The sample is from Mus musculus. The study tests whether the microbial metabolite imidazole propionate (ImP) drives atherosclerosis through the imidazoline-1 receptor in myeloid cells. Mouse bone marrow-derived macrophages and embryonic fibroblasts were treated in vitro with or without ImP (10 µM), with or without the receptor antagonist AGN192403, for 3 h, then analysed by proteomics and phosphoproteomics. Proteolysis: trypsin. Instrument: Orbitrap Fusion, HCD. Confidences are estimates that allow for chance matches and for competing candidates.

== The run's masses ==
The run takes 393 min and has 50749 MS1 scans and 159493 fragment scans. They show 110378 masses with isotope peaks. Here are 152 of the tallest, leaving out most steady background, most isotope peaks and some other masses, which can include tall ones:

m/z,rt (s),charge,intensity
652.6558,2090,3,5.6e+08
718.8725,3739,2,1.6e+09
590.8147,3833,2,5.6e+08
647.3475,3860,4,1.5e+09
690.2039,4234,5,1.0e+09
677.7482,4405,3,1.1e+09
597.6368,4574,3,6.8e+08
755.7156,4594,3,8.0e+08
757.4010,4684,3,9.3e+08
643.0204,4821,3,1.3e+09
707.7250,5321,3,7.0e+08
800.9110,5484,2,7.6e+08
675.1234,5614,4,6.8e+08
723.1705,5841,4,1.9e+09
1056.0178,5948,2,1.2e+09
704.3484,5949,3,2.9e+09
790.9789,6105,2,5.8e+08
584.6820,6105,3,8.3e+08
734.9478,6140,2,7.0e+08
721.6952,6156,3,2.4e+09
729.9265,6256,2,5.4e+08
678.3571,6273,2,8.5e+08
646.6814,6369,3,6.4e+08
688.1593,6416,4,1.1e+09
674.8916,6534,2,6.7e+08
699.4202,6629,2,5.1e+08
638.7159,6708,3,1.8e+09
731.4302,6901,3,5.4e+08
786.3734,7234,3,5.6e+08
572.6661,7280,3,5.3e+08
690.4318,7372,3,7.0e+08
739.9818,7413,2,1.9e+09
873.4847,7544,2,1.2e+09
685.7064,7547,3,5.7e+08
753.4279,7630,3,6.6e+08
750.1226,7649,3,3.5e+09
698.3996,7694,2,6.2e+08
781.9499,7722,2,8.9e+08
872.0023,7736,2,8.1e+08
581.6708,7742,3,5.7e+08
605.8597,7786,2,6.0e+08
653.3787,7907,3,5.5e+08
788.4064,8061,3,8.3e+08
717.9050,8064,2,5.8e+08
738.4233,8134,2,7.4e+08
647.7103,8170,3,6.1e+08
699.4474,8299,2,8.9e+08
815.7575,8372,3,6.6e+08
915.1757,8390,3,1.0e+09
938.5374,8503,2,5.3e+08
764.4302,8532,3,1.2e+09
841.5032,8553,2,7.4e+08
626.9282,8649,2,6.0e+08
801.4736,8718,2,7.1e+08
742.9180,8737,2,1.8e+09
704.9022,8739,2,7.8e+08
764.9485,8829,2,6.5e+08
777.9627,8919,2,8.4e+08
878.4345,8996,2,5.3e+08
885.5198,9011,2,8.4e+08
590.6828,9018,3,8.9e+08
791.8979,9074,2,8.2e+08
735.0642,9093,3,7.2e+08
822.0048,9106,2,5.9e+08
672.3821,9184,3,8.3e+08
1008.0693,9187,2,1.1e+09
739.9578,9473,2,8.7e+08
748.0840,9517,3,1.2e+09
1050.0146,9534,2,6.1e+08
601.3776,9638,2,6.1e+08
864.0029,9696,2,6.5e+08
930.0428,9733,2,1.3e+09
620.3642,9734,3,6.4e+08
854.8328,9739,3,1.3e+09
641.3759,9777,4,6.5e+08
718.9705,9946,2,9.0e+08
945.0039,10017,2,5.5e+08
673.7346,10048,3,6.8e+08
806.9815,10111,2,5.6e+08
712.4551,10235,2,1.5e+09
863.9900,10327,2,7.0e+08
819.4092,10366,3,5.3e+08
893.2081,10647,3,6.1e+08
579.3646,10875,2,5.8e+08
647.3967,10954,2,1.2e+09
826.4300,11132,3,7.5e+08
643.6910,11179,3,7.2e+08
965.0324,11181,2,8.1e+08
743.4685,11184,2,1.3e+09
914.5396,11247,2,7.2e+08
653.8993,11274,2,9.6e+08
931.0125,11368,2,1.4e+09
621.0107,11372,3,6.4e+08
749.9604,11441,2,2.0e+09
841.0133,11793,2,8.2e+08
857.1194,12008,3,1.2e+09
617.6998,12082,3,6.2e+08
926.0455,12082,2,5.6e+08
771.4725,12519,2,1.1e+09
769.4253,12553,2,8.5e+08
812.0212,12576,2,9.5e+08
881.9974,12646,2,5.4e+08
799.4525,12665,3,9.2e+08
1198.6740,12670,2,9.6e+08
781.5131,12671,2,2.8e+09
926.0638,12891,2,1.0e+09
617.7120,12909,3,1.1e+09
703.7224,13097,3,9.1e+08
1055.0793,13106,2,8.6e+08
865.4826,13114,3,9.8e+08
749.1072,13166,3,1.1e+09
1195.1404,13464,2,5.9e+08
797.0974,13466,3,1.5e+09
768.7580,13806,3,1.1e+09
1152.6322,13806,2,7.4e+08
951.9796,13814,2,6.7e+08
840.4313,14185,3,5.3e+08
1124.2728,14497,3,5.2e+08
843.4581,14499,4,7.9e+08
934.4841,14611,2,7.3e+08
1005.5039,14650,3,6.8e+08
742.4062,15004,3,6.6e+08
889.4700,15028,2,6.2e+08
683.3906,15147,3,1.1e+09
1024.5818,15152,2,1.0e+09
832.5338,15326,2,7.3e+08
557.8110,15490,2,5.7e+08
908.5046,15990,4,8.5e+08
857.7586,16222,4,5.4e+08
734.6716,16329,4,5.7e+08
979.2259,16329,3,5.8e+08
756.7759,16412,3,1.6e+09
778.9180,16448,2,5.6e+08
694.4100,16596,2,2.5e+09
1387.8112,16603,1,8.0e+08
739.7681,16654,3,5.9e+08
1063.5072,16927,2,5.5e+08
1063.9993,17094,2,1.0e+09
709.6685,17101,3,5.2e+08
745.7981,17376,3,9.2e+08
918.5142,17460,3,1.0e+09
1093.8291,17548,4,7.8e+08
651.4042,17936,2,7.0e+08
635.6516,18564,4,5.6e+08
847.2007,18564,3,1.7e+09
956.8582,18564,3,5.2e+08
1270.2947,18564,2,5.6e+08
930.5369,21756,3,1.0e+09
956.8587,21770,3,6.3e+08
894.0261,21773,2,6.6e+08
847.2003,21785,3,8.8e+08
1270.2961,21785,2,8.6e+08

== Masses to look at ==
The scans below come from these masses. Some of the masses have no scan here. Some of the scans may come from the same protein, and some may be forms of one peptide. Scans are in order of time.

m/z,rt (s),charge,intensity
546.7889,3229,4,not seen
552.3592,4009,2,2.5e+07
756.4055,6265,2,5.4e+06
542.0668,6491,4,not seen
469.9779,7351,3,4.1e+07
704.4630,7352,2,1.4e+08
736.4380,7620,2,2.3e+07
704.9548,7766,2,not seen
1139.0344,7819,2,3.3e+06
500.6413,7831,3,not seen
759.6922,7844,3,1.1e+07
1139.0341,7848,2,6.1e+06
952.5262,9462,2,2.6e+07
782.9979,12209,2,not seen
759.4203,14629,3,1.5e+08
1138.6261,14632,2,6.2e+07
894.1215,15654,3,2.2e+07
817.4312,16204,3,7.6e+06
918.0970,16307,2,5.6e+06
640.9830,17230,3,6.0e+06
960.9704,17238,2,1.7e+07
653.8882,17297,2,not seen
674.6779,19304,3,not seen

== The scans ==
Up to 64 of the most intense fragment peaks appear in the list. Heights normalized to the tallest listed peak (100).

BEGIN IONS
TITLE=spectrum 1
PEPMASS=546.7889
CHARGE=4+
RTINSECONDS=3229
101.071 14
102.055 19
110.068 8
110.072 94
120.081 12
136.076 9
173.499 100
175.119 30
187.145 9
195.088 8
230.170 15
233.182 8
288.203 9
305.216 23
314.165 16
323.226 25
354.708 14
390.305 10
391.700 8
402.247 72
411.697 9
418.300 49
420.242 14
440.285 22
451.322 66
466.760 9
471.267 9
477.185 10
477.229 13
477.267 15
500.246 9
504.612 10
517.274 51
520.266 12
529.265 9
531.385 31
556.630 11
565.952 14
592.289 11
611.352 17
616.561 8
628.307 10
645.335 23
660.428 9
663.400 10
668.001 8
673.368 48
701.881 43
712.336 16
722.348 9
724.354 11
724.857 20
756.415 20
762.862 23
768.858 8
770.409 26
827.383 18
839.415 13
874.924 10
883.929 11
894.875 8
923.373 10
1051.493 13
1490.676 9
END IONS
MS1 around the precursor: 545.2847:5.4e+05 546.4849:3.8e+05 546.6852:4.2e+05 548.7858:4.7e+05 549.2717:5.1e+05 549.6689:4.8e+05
Identified fragments:
175.119 → y1 +R
288.203 → y2 +L
402.247 → y3 +N
517.274 → y4 +N(deam)
645.335 → y5 +Q
391.700 → y6^2 +H
839.415 → y7 +G
1051.493 → y9 +PD
712.336 → y12^2 +TDR
762.862 → y13^2 +T
827.383 → y14^2 +E
883.929 → y15^2 +L
418.300 → b1 +(tmtpro)-L
531.385 → b2 +L
660.428 → b3 +E
673.368 → b9^2
701.881 → b10^2 +G
770.409 → b11^2 +H
556.630 → b12^3 +Q
500.246 → y4-17
628.307 → y5-17
411.697 → y7-17^2
874.924 → y15-18^2
390.305 → a1
195.088 → int GH
101.071 → imm. Q
102.055 → imm. E
110.072 → imm. H
305.216 → intact tag
Match: (tmtpro)-LLETTDRPDGHQN(deam)NLR
ID confidence: 98%
From: Importin subunit beta-1 (Kpnb1, P70168)

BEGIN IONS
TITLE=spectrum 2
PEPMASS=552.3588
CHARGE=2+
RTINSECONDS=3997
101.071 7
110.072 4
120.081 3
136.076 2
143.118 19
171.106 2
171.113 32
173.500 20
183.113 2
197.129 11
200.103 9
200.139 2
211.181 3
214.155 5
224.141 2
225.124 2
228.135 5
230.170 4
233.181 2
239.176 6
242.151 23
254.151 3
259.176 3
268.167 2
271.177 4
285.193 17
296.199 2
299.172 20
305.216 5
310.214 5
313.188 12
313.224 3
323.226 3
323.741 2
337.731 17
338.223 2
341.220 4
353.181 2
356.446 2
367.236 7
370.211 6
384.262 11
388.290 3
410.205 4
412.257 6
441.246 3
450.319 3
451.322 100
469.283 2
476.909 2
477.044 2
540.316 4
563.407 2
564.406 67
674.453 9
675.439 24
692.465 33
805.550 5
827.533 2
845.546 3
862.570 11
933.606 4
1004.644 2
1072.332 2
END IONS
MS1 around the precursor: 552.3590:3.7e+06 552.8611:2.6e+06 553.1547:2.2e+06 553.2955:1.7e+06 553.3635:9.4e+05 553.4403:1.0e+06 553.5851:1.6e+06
Identified fragments:
451.322 → y1 +K(tmtpro)
564.406 → y2 +I
692.465 → y3 +Q
805.550 → y4 +L
862.570 → y5 +G
933.606 → y6 +A
1004.644 → y7 +A
171.113 → b2 +VA
242.151 → b3 +A
299.172 → b4 +G
412.257 → b5 +L
540.316 → b6 +Q
674.453 → y3-18
675.439 → y3-17
845.546 → y5-17
224.141 → b3-18
143.118 → a2
214.155 → a3
271.177 → a4
384.262 → a5
200.103 → int AAG
313.188 → int AAGL
370.211 → int AGLQ
101.071 → imm. Q
305.216 → intact tag
Match: VAAGLQIK(tmtpro)
ID confidence: 99%
From: Importin subunit beta-1 (Kpnb1, P70168)

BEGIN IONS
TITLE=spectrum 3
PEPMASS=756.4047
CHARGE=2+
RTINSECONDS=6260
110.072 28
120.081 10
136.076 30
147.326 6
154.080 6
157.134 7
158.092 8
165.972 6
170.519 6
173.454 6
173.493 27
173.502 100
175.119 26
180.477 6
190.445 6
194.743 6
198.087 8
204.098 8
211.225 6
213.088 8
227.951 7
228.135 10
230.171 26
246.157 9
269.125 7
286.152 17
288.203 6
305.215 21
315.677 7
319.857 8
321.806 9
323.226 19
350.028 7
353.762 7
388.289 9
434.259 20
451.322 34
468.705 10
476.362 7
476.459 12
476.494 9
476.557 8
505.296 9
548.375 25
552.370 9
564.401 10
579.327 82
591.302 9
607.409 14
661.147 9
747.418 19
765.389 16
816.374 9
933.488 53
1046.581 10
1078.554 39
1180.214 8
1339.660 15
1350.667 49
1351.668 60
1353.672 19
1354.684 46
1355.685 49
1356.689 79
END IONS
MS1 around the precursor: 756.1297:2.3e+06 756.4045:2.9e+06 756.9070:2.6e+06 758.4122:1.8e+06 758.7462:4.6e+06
Identified fragments:
175.119 → y1 +R
579.327 → y4 +LYQ
765.389 → y6 +AD
1078.554 → y9 +ALE
434.259 → b1 +(tmtpro)-E
505.296 → b2 +A
747.418 → b4 +LE
933.488 → b6 +AD
1046.581 → b7 +L
158.092 → y1-17
286.152 → y2-17
136.076 → imm. Y
305.215 → intact tag
Match: (tmtpro)-EALEADLYQR
ID confidence: 99%
From: DNA repair protein XRCC4 (Xrcc4, Q924T3)

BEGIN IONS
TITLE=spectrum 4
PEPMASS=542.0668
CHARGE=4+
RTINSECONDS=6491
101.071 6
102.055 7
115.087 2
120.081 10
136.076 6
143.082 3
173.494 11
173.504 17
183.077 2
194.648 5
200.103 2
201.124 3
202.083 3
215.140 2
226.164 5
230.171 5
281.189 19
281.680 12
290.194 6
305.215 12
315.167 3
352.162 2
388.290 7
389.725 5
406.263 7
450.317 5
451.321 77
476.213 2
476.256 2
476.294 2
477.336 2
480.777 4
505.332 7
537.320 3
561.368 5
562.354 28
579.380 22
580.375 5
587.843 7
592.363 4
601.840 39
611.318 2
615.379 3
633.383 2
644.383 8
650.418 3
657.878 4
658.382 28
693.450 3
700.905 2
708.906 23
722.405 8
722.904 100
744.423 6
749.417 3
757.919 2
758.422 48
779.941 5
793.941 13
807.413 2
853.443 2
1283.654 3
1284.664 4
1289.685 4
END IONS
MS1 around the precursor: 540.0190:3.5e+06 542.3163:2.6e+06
Identified fragments:
451.321 → y1 +K(tmtpro)
226.164 → y1^2
579.380 → y2 +Q
290.194 → y2^2
650.418 → y3 +A
406.263 → b1 +(tmtpro)-T
505.332 → b2 +V
592.363 → b3 +S
480.777 → b6^2 +PDR
537.320 → b7^2 +L
601.840 → b8^2 +E
658.382 → b9^2 +L
722.904 → b10^2 +E
758.422 → b11^2 +A
793.941 → b12^2 +A
561.368 → y2-18
562.354 → y2-17
281.680 → y2-17^2
749.417 → b11-18^2
477.336 → a2
115.087 → int AA-28
143.082 → int AA
200.103 → int AQ
611.318 → int PDRLE
101.071 → imm. Q
102.055 → imm. E
305.215 → intact tag
Match: (tmtpro)-TVSPDRLELEAAQK(tmtpro)
ID confidence: 99%
From: Importin subunit beta-1 (Kpnb1, P70168)

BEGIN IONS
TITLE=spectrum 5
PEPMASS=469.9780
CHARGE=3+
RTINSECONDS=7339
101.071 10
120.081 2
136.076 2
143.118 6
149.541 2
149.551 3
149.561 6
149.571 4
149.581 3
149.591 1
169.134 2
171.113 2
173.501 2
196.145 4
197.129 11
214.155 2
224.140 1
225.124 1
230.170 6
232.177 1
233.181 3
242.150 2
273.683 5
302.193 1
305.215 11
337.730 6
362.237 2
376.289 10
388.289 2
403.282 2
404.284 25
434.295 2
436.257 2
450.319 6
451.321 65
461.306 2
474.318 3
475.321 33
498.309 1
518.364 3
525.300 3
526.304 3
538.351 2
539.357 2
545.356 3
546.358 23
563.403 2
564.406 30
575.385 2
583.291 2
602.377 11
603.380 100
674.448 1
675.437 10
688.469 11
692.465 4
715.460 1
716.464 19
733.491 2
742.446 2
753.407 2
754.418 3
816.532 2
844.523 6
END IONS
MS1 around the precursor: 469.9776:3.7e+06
Relative to scan 2, the neutral mass is about 304.21 Da heavier. Shared peaks include scan 2's y1, y2 and y3. Moved by the same mass: that scan's b2 to 475.321, b3 to 546.358, b4 to 603.380, b5 to 716.464, b6 to 844.523.
Identified fragments:
451.321 → y1 +K(tmtpro)
564.406 → y2 +I
692.465 → y3 +Q
403.282 → y4^2 +L
404.284 → b1 +(tmtpro)-V
475.321 → b2 +A
546.358 → b3 +A
603.380 → b4 +G
716.464 → b5 +L
844.523 → b6 +Q
434.295 → y1-17
675.437 → y3-17
376.289 → a1
518.364 → a3
575.385 → a4
688.469 → a5
816.532 → a6
143.118 → int GL-28
171.113 → int GL
214.155 → int LQ-28
242.150 → int LQ
101.071 → imm. Q
305.215 → intact tag
Match: (tmtpro)-VAAGLQIK(tmtpro)
ID confidence: 99%
From: Importin subunit beta-1 (Kpnb1, P70168)

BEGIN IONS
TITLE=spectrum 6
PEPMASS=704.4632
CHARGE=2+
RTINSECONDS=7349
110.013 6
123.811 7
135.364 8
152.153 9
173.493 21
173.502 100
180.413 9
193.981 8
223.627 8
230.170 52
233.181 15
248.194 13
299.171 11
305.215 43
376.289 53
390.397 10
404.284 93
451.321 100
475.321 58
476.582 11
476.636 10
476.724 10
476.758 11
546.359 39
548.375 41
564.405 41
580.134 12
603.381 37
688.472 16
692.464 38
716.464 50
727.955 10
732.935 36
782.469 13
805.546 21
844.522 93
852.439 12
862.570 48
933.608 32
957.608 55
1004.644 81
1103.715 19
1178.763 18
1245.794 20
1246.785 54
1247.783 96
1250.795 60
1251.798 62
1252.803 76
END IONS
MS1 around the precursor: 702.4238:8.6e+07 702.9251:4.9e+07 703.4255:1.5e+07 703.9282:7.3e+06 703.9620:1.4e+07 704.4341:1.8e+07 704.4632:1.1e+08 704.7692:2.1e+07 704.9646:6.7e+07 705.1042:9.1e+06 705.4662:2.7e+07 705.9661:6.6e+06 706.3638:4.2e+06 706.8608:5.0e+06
Same neutral mass as scan 5, in a different charge state and at about the same time. The peaks in common include scan 5's b2, b3, b4, b5, b6, y1, y2 and y3.
Identified fragments:
451.321 → y1 +K(tmtpro)
564.405 → y2 +I
692.464 → y3 +Q
805.546 → y4 +L
862.570 → y5 +G
933.608 → y6 +A
1004.644 → y7 +A
404.284 → b1 +(tmtpro)-V
475.321 → b2 +A
546.359 → b3 +A
603.381 → b4 +G
716.464 → b5 +L
844.522 → b6 +Q
957.608 → b7 +I
376.289 → a1
688.472 → a5
299.171 → int GLQ
305.215 → intact tag
Match: (tmtpro)-VAAGLQIK(tmtpro)
ID confidence: 99%
From: Importin subunit beta-1 (Kpnb1, P70168)

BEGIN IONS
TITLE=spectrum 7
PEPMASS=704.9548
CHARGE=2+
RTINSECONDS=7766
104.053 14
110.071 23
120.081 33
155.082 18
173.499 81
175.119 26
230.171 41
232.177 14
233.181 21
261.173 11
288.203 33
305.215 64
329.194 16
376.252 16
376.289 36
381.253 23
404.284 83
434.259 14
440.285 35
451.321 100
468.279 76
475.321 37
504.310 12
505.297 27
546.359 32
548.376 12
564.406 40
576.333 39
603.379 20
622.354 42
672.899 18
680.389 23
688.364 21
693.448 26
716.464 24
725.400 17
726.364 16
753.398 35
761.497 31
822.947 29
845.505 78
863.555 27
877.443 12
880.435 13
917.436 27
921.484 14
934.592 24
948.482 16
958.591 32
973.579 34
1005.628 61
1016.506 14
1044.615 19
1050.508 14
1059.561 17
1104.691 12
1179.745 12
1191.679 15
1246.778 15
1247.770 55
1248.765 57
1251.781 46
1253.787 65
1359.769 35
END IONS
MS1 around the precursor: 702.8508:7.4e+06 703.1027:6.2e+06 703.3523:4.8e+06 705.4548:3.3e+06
Compared with scan 5, the neutral mass is about 0.98 Da heavier. Shared peaks include scan 5's b1, b2, b3, b4, b5, y1 and y2. Shifted by that mass: that scan's b6 to 845.505, y3 to 693.448.
Identified fragments:
451.321 → y1 +K(tmtpro)
564.406 → y2 +I
693.448 → y3 +Q(deam)
863.555 → y5 +GL
934.592 → y6 +A
1005.628 → y7 +A
404.284 → b1 +(tmtpro)-V
475.321 → b2 +A
546.359 → b3 +A
603.379 → b4 +G
716.464 → b5 +L
845.505 → b6 +Q(deam)
958.591 → b7 +I
376.289 → a1
305.215 → intact tag
Match: (tmtpro)-VAAGLQ(deam)IK(tmtpro)
ID confidence: 99%
From: Importin subunit beta-1 (Kpnb1, P70168)

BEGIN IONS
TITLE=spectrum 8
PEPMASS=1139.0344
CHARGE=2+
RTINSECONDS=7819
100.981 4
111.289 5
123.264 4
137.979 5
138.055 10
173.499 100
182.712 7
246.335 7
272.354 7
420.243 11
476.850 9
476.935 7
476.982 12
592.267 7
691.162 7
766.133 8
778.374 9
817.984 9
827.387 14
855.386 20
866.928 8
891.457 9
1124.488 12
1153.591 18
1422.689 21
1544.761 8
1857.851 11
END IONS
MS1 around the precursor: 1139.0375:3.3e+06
Identified fragments:
592.267 → y5
778.374 → y7 +SV
891.457 → y8 +L
1153.591 → y10 +YV
1422.689 → y13 +PGD
1857.851 → y17
420.243 → b1 +(tmtpro)-D
855.386 → b5
1124.488 → b8 +PGD
827.387 → a5
Match: (tmtpro)-DSSTC(cam)PGDYVLSVSENSR
ID confidence: 90%
From: Crk-like protein (Crkl, P47941)

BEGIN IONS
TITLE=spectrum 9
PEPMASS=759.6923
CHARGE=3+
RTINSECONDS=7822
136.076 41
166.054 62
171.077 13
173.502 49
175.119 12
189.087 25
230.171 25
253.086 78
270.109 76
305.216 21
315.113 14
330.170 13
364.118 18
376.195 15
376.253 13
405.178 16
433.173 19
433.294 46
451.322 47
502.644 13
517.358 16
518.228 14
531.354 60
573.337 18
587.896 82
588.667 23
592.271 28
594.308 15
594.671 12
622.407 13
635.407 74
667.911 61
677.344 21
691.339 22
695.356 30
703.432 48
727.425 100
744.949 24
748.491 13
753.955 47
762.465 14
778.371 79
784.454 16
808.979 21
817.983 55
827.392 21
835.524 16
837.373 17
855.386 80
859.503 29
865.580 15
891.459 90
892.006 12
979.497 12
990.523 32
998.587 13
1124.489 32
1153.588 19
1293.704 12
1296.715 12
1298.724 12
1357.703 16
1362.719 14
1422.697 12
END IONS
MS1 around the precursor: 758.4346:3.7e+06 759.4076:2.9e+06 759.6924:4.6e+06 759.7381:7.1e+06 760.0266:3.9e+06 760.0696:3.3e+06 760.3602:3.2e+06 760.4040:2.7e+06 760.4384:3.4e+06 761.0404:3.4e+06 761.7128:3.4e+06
The same neutral mass as scan 8, in a different charge state and at about the same time. The peaks in common include that scan's b5, b8, y5, y7, y8, y10 and y13.
Identified fragments:
175.119 → y1 +R
376.195 → y3 +NS
592.271 → y5 +SE
691.339 → y6 +V
778.371 → y7 +S
891.459 → y8 +L
990.523 → y9 +V
1153.588 → y10 +Y
1422.697 → y13 +PGD
594.308 → b3 +(tmtpro)-DSS
695.356 → b4 +T
855.386 → b5 +C(cam)
1124.489 → b8 +PGD
677.344 → b4-18
837.373 → b5-18
827.392 → a5
270.109 → int PGD
315.113 → int C(cam)PG
433.173 → int PGDY
136.076 → imm. Y
305.216 → intact tag
Match: (tmtpro)-DSSTC(cam)PGDYVLSVSENSR
ID confidence: 99%
From: Crk-like protein (Crkl, P47941)

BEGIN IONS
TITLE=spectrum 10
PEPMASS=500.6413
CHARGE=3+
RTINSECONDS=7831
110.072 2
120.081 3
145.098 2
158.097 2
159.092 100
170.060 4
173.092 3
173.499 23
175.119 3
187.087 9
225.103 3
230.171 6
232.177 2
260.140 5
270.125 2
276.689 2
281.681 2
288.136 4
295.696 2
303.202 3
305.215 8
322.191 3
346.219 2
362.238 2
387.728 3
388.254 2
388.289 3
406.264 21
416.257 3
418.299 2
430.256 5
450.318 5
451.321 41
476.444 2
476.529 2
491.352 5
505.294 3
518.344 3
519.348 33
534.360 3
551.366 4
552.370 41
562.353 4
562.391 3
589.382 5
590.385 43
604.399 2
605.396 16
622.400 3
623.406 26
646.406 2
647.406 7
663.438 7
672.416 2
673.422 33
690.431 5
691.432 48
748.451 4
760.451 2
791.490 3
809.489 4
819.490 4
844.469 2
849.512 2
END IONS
Identified fragments:
451.321 → y1 +K(tmtpro)
552.370 → y2 +T
276.689 → y2^2
623.406 → y3 +A
809.489 → y4 +W
406.264 → b1 +(tmtpro)-T
519.348 → b2 +L
590.385 → b3 +A
691.432 → b4 +T
534.360 → y2-18
605.396 → y3-18
303.202 → y3-18^2
673.422 → b4-18
491.352 → a2
562.391 → a3
663.438 → a4
145.098 → int AT-28
173.092 → int AT
260.140 → int TW-28
270.125 → int TW-18
288.136 → int TW
159.092 → imm. W
305.215 → intact tag
Match: (tmtpro)-TLATWATK(tmtpro)
ID confidence: 99%
From: Importin subunit beta-1 (Kpnb1, P70168)

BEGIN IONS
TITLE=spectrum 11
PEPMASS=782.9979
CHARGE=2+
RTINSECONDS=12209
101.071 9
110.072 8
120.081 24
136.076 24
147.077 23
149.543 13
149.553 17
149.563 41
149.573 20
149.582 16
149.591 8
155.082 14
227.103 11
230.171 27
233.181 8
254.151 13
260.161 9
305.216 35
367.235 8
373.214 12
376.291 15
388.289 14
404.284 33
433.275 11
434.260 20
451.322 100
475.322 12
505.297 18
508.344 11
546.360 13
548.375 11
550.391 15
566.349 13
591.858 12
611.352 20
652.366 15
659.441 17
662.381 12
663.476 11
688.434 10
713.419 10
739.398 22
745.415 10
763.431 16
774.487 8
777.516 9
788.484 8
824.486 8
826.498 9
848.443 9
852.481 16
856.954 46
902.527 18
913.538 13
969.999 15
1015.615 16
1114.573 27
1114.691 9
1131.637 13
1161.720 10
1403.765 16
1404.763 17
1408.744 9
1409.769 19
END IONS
Identified fragments:
451.322 → y1 +K(tmtpro)
550.391 → y2 +V
663.476 → y3 +L
777.516 → y4 +N
1161.720 → y8
404.284 → b1 +(tmtpro)-V
475.322 → b2 +A
546.360 → b3 +A
659.441 → b4 +L
788.484 → b5 +Q(deam)
902.527 → b6 +N
1015.615 → b7 +L
1114.691 → b8 +V
376.291 → a1
774.487 → prec-17^2
305.216 → intact tag
Match: (tmtpro)-VAALQ(deam)NLVK(tmtpro)
ID confidence: 99%
From: Importin subunit beta-1 (Kpnb1, P70168)

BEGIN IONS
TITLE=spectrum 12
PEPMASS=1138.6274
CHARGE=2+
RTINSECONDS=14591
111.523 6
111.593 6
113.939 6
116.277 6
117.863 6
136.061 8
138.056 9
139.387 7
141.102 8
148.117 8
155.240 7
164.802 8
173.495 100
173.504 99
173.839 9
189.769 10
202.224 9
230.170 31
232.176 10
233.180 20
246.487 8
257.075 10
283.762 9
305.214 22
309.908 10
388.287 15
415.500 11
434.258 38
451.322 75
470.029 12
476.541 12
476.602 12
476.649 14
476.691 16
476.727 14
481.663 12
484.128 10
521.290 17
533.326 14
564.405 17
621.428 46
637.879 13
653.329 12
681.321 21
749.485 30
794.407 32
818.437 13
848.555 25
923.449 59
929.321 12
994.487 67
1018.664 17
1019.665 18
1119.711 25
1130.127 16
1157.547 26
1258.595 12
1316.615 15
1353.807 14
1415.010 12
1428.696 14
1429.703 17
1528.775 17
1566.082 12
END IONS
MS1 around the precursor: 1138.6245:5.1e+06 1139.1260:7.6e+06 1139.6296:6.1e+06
Identified fragments:
451.322 → y1 +K(tmtpro)
564.405 → y2 +L
621.428 → y3 +G
749.485 → y4 +Q
848.555 → y5 +V
1018.664 → y7 +GI
1119.711 → y8 +T
1353.807 → y10 +AY
434.258 → b1 +(tmtpro)-E
521.290 → b2 +S
681.321 → b3 +C(cam)
794.407 → b4 +L
923.449 → b5 +E
994.487 → b6 +A
1157.547 → b7 +Y
1258.595 → b8 +T
1428.696 → b10 +GI
653.329 → a3
1130.127 → prec-17^2
305.214 → intact tag
1019.665 → y7 iso1
1429.703 → b10 iso1
Match: (tmtpro)-ESC(cam)LEAYTGIVQGLK(tmtpro)
ID confidence: 99%
From: Importin subunit beta-1 (Kpnb1, P70168)

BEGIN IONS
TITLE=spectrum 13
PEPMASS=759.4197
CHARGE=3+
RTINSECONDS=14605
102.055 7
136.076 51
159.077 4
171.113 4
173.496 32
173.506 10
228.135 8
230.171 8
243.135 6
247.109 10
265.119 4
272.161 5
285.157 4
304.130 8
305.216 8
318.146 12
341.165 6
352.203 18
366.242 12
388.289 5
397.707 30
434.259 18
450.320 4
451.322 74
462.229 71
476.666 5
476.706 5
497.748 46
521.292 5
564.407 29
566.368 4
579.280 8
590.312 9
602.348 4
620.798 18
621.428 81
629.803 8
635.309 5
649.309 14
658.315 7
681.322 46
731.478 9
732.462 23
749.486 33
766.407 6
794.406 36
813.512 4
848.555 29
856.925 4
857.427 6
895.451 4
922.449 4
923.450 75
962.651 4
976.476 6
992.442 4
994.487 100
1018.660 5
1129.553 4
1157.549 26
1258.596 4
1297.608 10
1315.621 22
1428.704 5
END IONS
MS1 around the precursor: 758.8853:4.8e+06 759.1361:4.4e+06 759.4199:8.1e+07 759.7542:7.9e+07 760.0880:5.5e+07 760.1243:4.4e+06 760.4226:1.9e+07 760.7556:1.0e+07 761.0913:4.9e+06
The same neutral mass as scan 12, in a different charge state and at about the same time. Recurring here: scan 12's b8, b10, y1, y2, y3, y4, y5 and y7.
Identified fragments:
451.322 → y1 +K(tmtpro)
564.407 → y2 +L
621.428 → y3 +G
749.486 → y4 +Q
848.555 → y5 +V
1018.660 → y7 +GI
434.259 → b1 +(tmtpro)-E
521.292 → b2 +S
681.322 → b3 +C(cam)
794.406 → b4 +L
923.450 → b5 +E
994.487 → b6 +A
1157.549 → b7 +Y
1258.596 → b8 +T
1315.621 → b9 +G
1428.704 → b10 +I
731.478 → y4-18
732.462 → y4-17
976.476 → b6-18
1297.608 → b9-18
766.407 → a4
895.451 → a5
1129.553 → a7
159.077 → int TG
171.113 → int GI
228.135 → int VQ
243.135 → int LE
247.109 → int YT-18
265.119 → int YT
272.161 → int TGI
285.157 → int VQG
102.055 → imm. E
136.076 → imm. Y
305.216 → intact tag
Match: (tmtpro)-ESC(cam)LEAYTGIVQGLK(tmtpro)
ID confidence: 99%
From: Importin subunit beta-1 (Kpnb1, P70168)

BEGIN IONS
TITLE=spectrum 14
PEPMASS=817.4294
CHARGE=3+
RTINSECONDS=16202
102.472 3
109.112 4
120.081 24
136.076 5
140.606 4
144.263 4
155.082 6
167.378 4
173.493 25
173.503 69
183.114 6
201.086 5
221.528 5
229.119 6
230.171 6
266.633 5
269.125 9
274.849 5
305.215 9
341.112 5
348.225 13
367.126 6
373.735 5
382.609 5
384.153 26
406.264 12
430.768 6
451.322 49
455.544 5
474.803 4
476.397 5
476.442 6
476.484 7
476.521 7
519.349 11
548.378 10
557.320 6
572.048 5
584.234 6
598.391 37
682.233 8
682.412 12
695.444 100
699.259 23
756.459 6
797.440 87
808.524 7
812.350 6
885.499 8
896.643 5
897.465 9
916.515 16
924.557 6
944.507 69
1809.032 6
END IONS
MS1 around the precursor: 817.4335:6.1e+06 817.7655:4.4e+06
Identified fragments:
451.322 → y1 +K(tmtpro)
598.391 → y2 +F
695.444 → y3 +P
348.225 → y3^2
808.524 → y4 +L
406.264 → b1 +(tmtpro)-T
519.349 → b2 +L
682.412 → b3 +Y
797.440 → b4 +D
944.507 → b5 +F
916.515 → a5
155.082 → int PG
201.086 → int AE
229.119 → int DL
269.125 → int PGN
384.153 → int PGND
584.234 → int PGNDAE
120.081 → imm. F
136.076 → imm. Y
305.215 → intact tag
Match: (tmtpro)-TLYDFPGNDAEDLPFK(tmtpro)
ID confidence: 99%
From: Crk-like protein (Crkl, P47941)

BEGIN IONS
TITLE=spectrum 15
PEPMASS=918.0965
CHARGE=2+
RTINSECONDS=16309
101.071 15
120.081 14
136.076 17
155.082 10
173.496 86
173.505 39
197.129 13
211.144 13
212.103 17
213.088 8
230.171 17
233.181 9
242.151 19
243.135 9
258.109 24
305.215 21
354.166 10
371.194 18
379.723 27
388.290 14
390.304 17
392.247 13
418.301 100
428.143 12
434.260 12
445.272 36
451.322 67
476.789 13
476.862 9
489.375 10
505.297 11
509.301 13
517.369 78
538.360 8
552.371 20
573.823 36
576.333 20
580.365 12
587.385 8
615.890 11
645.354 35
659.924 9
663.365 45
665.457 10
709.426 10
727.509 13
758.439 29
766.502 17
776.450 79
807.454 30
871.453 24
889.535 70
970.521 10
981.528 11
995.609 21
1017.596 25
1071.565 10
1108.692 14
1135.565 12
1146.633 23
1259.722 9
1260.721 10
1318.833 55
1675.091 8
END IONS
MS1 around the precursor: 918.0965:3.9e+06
Identified fragments:
451.322 → y1 +K(tmtpro)
552.371 → y2 +T
665.457 → y3 +L
766.502 → y4 +T
995.609 → y6 +TQ
1108.692 → y7 +L
1318.833 → y9 +PI
659.924 → y9^2
418.301 → b1 +(tmtpro)-L
517.369 → b2 +V
727.509 → b4 +PI
390.304 → a1
489.375 → a2
101.071 → imm. Q
305.215 → intact tag
Match: (tmtpro)-LVPILTQTLTK(tmtpro)
ID confidence: 99%
From: Importin subunit beta-1 (Kpnb1, P70168)

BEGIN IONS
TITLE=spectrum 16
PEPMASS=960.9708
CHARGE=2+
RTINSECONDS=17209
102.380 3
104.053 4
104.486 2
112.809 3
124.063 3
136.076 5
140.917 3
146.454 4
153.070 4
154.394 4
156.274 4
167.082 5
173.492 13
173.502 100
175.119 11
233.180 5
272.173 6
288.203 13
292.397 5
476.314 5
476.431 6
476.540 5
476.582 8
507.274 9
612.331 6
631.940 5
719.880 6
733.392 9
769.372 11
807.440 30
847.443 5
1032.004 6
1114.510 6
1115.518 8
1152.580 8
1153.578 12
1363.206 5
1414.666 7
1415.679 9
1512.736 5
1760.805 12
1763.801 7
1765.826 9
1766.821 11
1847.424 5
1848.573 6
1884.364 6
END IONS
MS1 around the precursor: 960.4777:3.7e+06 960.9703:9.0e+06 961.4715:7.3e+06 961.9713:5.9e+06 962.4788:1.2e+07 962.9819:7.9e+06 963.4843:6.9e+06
Identified fragments:
175.119 → y1 +R
288.203 → y2 +L
807.440 → y6
1152.580 → y9 +MVD
1414.666 → y11 +FD
507.274 → b2 +(tmtpro)-SD
769.372 → b4 +FD
1114.510 → b7 +MVD
104.053 → imm. M
136.076 → imm. Y
1415.679 → y11 iso1
Match: (tmtpro)-SDFDMVDYLNELR
ID confidence: 90%
From: Importin subunit beta-1 (Kpnb1, P70168)

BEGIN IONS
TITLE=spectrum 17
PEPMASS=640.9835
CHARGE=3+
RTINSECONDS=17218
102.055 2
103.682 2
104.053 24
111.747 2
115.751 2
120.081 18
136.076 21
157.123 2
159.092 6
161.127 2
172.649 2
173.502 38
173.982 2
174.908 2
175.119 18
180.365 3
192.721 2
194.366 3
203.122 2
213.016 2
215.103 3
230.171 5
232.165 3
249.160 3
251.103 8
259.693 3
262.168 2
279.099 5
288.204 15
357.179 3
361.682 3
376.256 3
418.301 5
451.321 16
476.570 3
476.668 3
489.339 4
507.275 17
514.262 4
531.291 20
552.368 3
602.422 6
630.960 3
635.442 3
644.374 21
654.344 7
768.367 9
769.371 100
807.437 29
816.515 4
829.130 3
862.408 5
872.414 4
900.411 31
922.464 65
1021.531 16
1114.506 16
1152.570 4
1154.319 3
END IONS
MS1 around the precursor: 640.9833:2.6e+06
The same neutral mass as scan 16, at another charge and at about the same time. Shared peaks include scan 16's b2, b4, b7, y1, y2, y6 and y9.
Identified fragments:
175.119 → y1 +R
288.204 → y2 +L
531.291 → y4 +NE
644.374 → y5 +L
807.437 → y6 +Y
922.464 → y7 +D
1021.531 → y8 +V
1152.570 → y9 +M
507.275 → b2 +(tmtpro)-SD
654.344 → b3 +F
769.371 → b4 +D
900.411 → b5 +M
1114.506 → b7 +VD
514.262 → y4-17
872.414 → a5
215.103 → int VD
251.103 → int DY-28
279.099 → int DY
357.179 → int LNE
102.055 → imm. E
104.053 → imm. M
120.081 → imm. F
136.076 → imm. Y
Match: (tmtpro)-SDFDMVDYLNELR
ID confidence: 99%
From: Importin subunit beta-1 (Kpnb1, P70168)

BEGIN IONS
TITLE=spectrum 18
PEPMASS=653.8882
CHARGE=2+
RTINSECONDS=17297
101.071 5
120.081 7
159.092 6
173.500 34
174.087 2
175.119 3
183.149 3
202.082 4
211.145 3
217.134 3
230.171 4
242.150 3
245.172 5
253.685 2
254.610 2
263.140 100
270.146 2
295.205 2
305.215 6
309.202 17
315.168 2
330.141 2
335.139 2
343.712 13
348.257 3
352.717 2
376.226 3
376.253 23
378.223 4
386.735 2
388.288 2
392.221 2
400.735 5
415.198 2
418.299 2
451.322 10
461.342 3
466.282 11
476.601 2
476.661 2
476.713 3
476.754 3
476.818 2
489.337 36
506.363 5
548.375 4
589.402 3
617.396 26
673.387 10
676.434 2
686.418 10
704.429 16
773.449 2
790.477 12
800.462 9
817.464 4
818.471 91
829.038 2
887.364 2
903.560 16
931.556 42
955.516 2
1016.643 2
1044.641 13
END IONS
Identified fragments:
263.140 → y2 +PF
376.226 → y3 +L
376.253 → b1 +(tmtpro)-A
489.337 → b2 +L
617.396 → b3 +Q
704.429 → b4 +S
818.471 → b5 +N
931.556 → b6 +I
1044.641 → b7 +L
686.418 → b4-18
800.462 → b5-18
348.257 → a1
461.342 → a2
589.402 → a3
676.434 → a4
790.477 → a5
903.560 → a6
1016.643 → a7
174.087 → int SN-28
183.149 → int LP-28
202.082 → int SN
211.145 → int LP
242.150 → int LQ
315.168 → int SNI
330.141 → int QSN
101.071 → imm. Q
120.081 → imm. F
305.215 → intact tag
Match: (tmtpro)-ALQSNILPF
ID confidence: 99%
From: Importin subunit beta-1 (Kpnb1, P70168)

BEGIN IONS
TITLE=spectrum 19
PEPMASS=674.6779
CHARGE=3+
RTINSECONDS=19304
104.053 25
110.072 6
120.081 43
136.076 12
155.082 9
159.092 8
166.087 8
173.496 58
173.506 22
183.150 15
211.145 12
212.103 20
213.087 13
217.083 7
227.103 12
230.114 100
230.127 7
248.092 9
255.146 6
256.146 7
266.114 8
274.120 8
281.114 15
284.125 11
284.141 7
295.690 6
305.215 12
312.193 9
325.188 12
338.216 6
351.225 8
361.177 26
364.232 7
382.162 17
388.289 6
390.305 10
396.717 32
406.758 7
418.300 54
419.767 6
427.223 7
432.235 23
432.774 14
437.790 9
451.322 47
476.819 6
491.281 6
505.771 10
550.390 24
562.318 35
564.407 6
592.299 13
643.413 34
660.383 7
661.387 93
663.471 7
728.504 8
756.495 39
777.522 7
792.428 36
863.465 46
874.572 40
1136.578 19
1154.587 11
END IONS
Identified fragments:
230.114 → y2 +PN
491.281 → b2 +(tmtpro)-DA
562.318 → b3 +A
661.387 → b4 +V
792.428 → b5 +M
863.465 → b6 +A
1154.587 → b9 +FGS
212.103 → y2-18
213.087 → y2-17
1136.578 → b9-18
266.114 → int EGP-18
284.125 → int EGP
104.053 → imm. M
120.081 → imm. F
305.215 → intact tag
Match: (tmtpro)-DAAVMAFGSILEGPEPN
ID confidence: 90%
From: Importin subunit beta-1 (Kpnb1, P70168)

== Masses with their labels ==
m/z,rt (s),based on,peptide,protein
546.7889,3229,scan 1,(tmtpro)-LLETTDRPDGHQN(deam)NLR,Kpnb1
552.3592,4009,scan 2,VAAGLQIK(tmtpro),Kpnb1
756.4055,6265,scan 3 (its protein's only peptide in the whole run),(tmtpro)-EALEADLYQR,Xrcc4 (rests on one peptide)
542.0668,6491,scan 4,(tmtpro)-TVSPDRLELEAAQK(tmtpro),Kpnb1
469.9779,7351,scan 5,(tmtpro)-VAAGLQIK(tmtpro),Kpnb1
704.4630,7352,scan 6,(tmtpro)-VAAGLQIK(tmtpro),Kpnb1
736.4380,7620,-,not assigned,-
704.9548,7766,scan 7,(tmtpro)-VAAGLQ(deam)IK(tmtpro),Kpnb1
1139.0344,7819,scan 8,(tmtpro)-DSSTC(cam)PGDYVLSVSENSR,Crkl
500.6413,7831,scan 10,(tmtpro)-TLATWATK(tmtpro),Kpnb1
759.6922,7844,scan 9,(tmtpro)-DSSTC(cam)PGDYVLSVSENSR,Crkl
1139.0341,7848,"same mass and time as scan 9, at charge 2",(tmtpro)-DSSTC(cam)PGDYVLSVSENSR,Crkl
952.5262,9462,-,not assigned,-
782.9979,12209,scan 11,(tmtpro)-VAALQ(deam)NLVK(tmtpro),Kpnb1
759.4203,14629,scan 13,(tmtpro)-ESC(cam)LEAYTGIVQGLK(tmtpro),Kpnb1
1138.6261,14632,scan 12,(tmtpro)-ESC(cam)LEAYTGIVQGLK(tmtpro),Kpnb1
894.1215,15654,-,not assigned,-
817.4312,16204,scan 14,(tmtpro)-TLYDFPGNDAEDLPFK(tmtpro),Crkl
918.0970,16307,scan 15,(tmtpro)-LVPILTQTLTK(tmtpro),Kpnb1
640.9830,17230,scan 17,(tmtpro)-SDFDMVDYLNELR,Kpnb1
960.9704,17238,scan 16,(tmtpro)-SDFDMVDYLNELR,Kpnb1
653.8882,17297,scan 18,(tmtpro)-ALQSNILPF,Kpnb1
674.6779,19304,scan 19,(tmtpro)-DAAVMAFGSILEGPEPN,Kpnb1

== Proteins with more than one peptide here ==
- Scans 1, 2, 4, 5, 6, 7, 10, 11, 12, 13, 15, 16, 17, 18 and 19: 10 peptides of Importin subunit beta-1 (Kpnb1, P70168). These scans cover residues 10-23, 55-62, 235-243, 322-332, 384-400, 510-525, 680-688, 750-777 and 860-867 of its 876 residues.
- Scans 8, 9 and 14: 2 peptides of Crk-like protein (Crkl, P47941). These scans cover residues 40-57 and 130-145 of its 303 residues.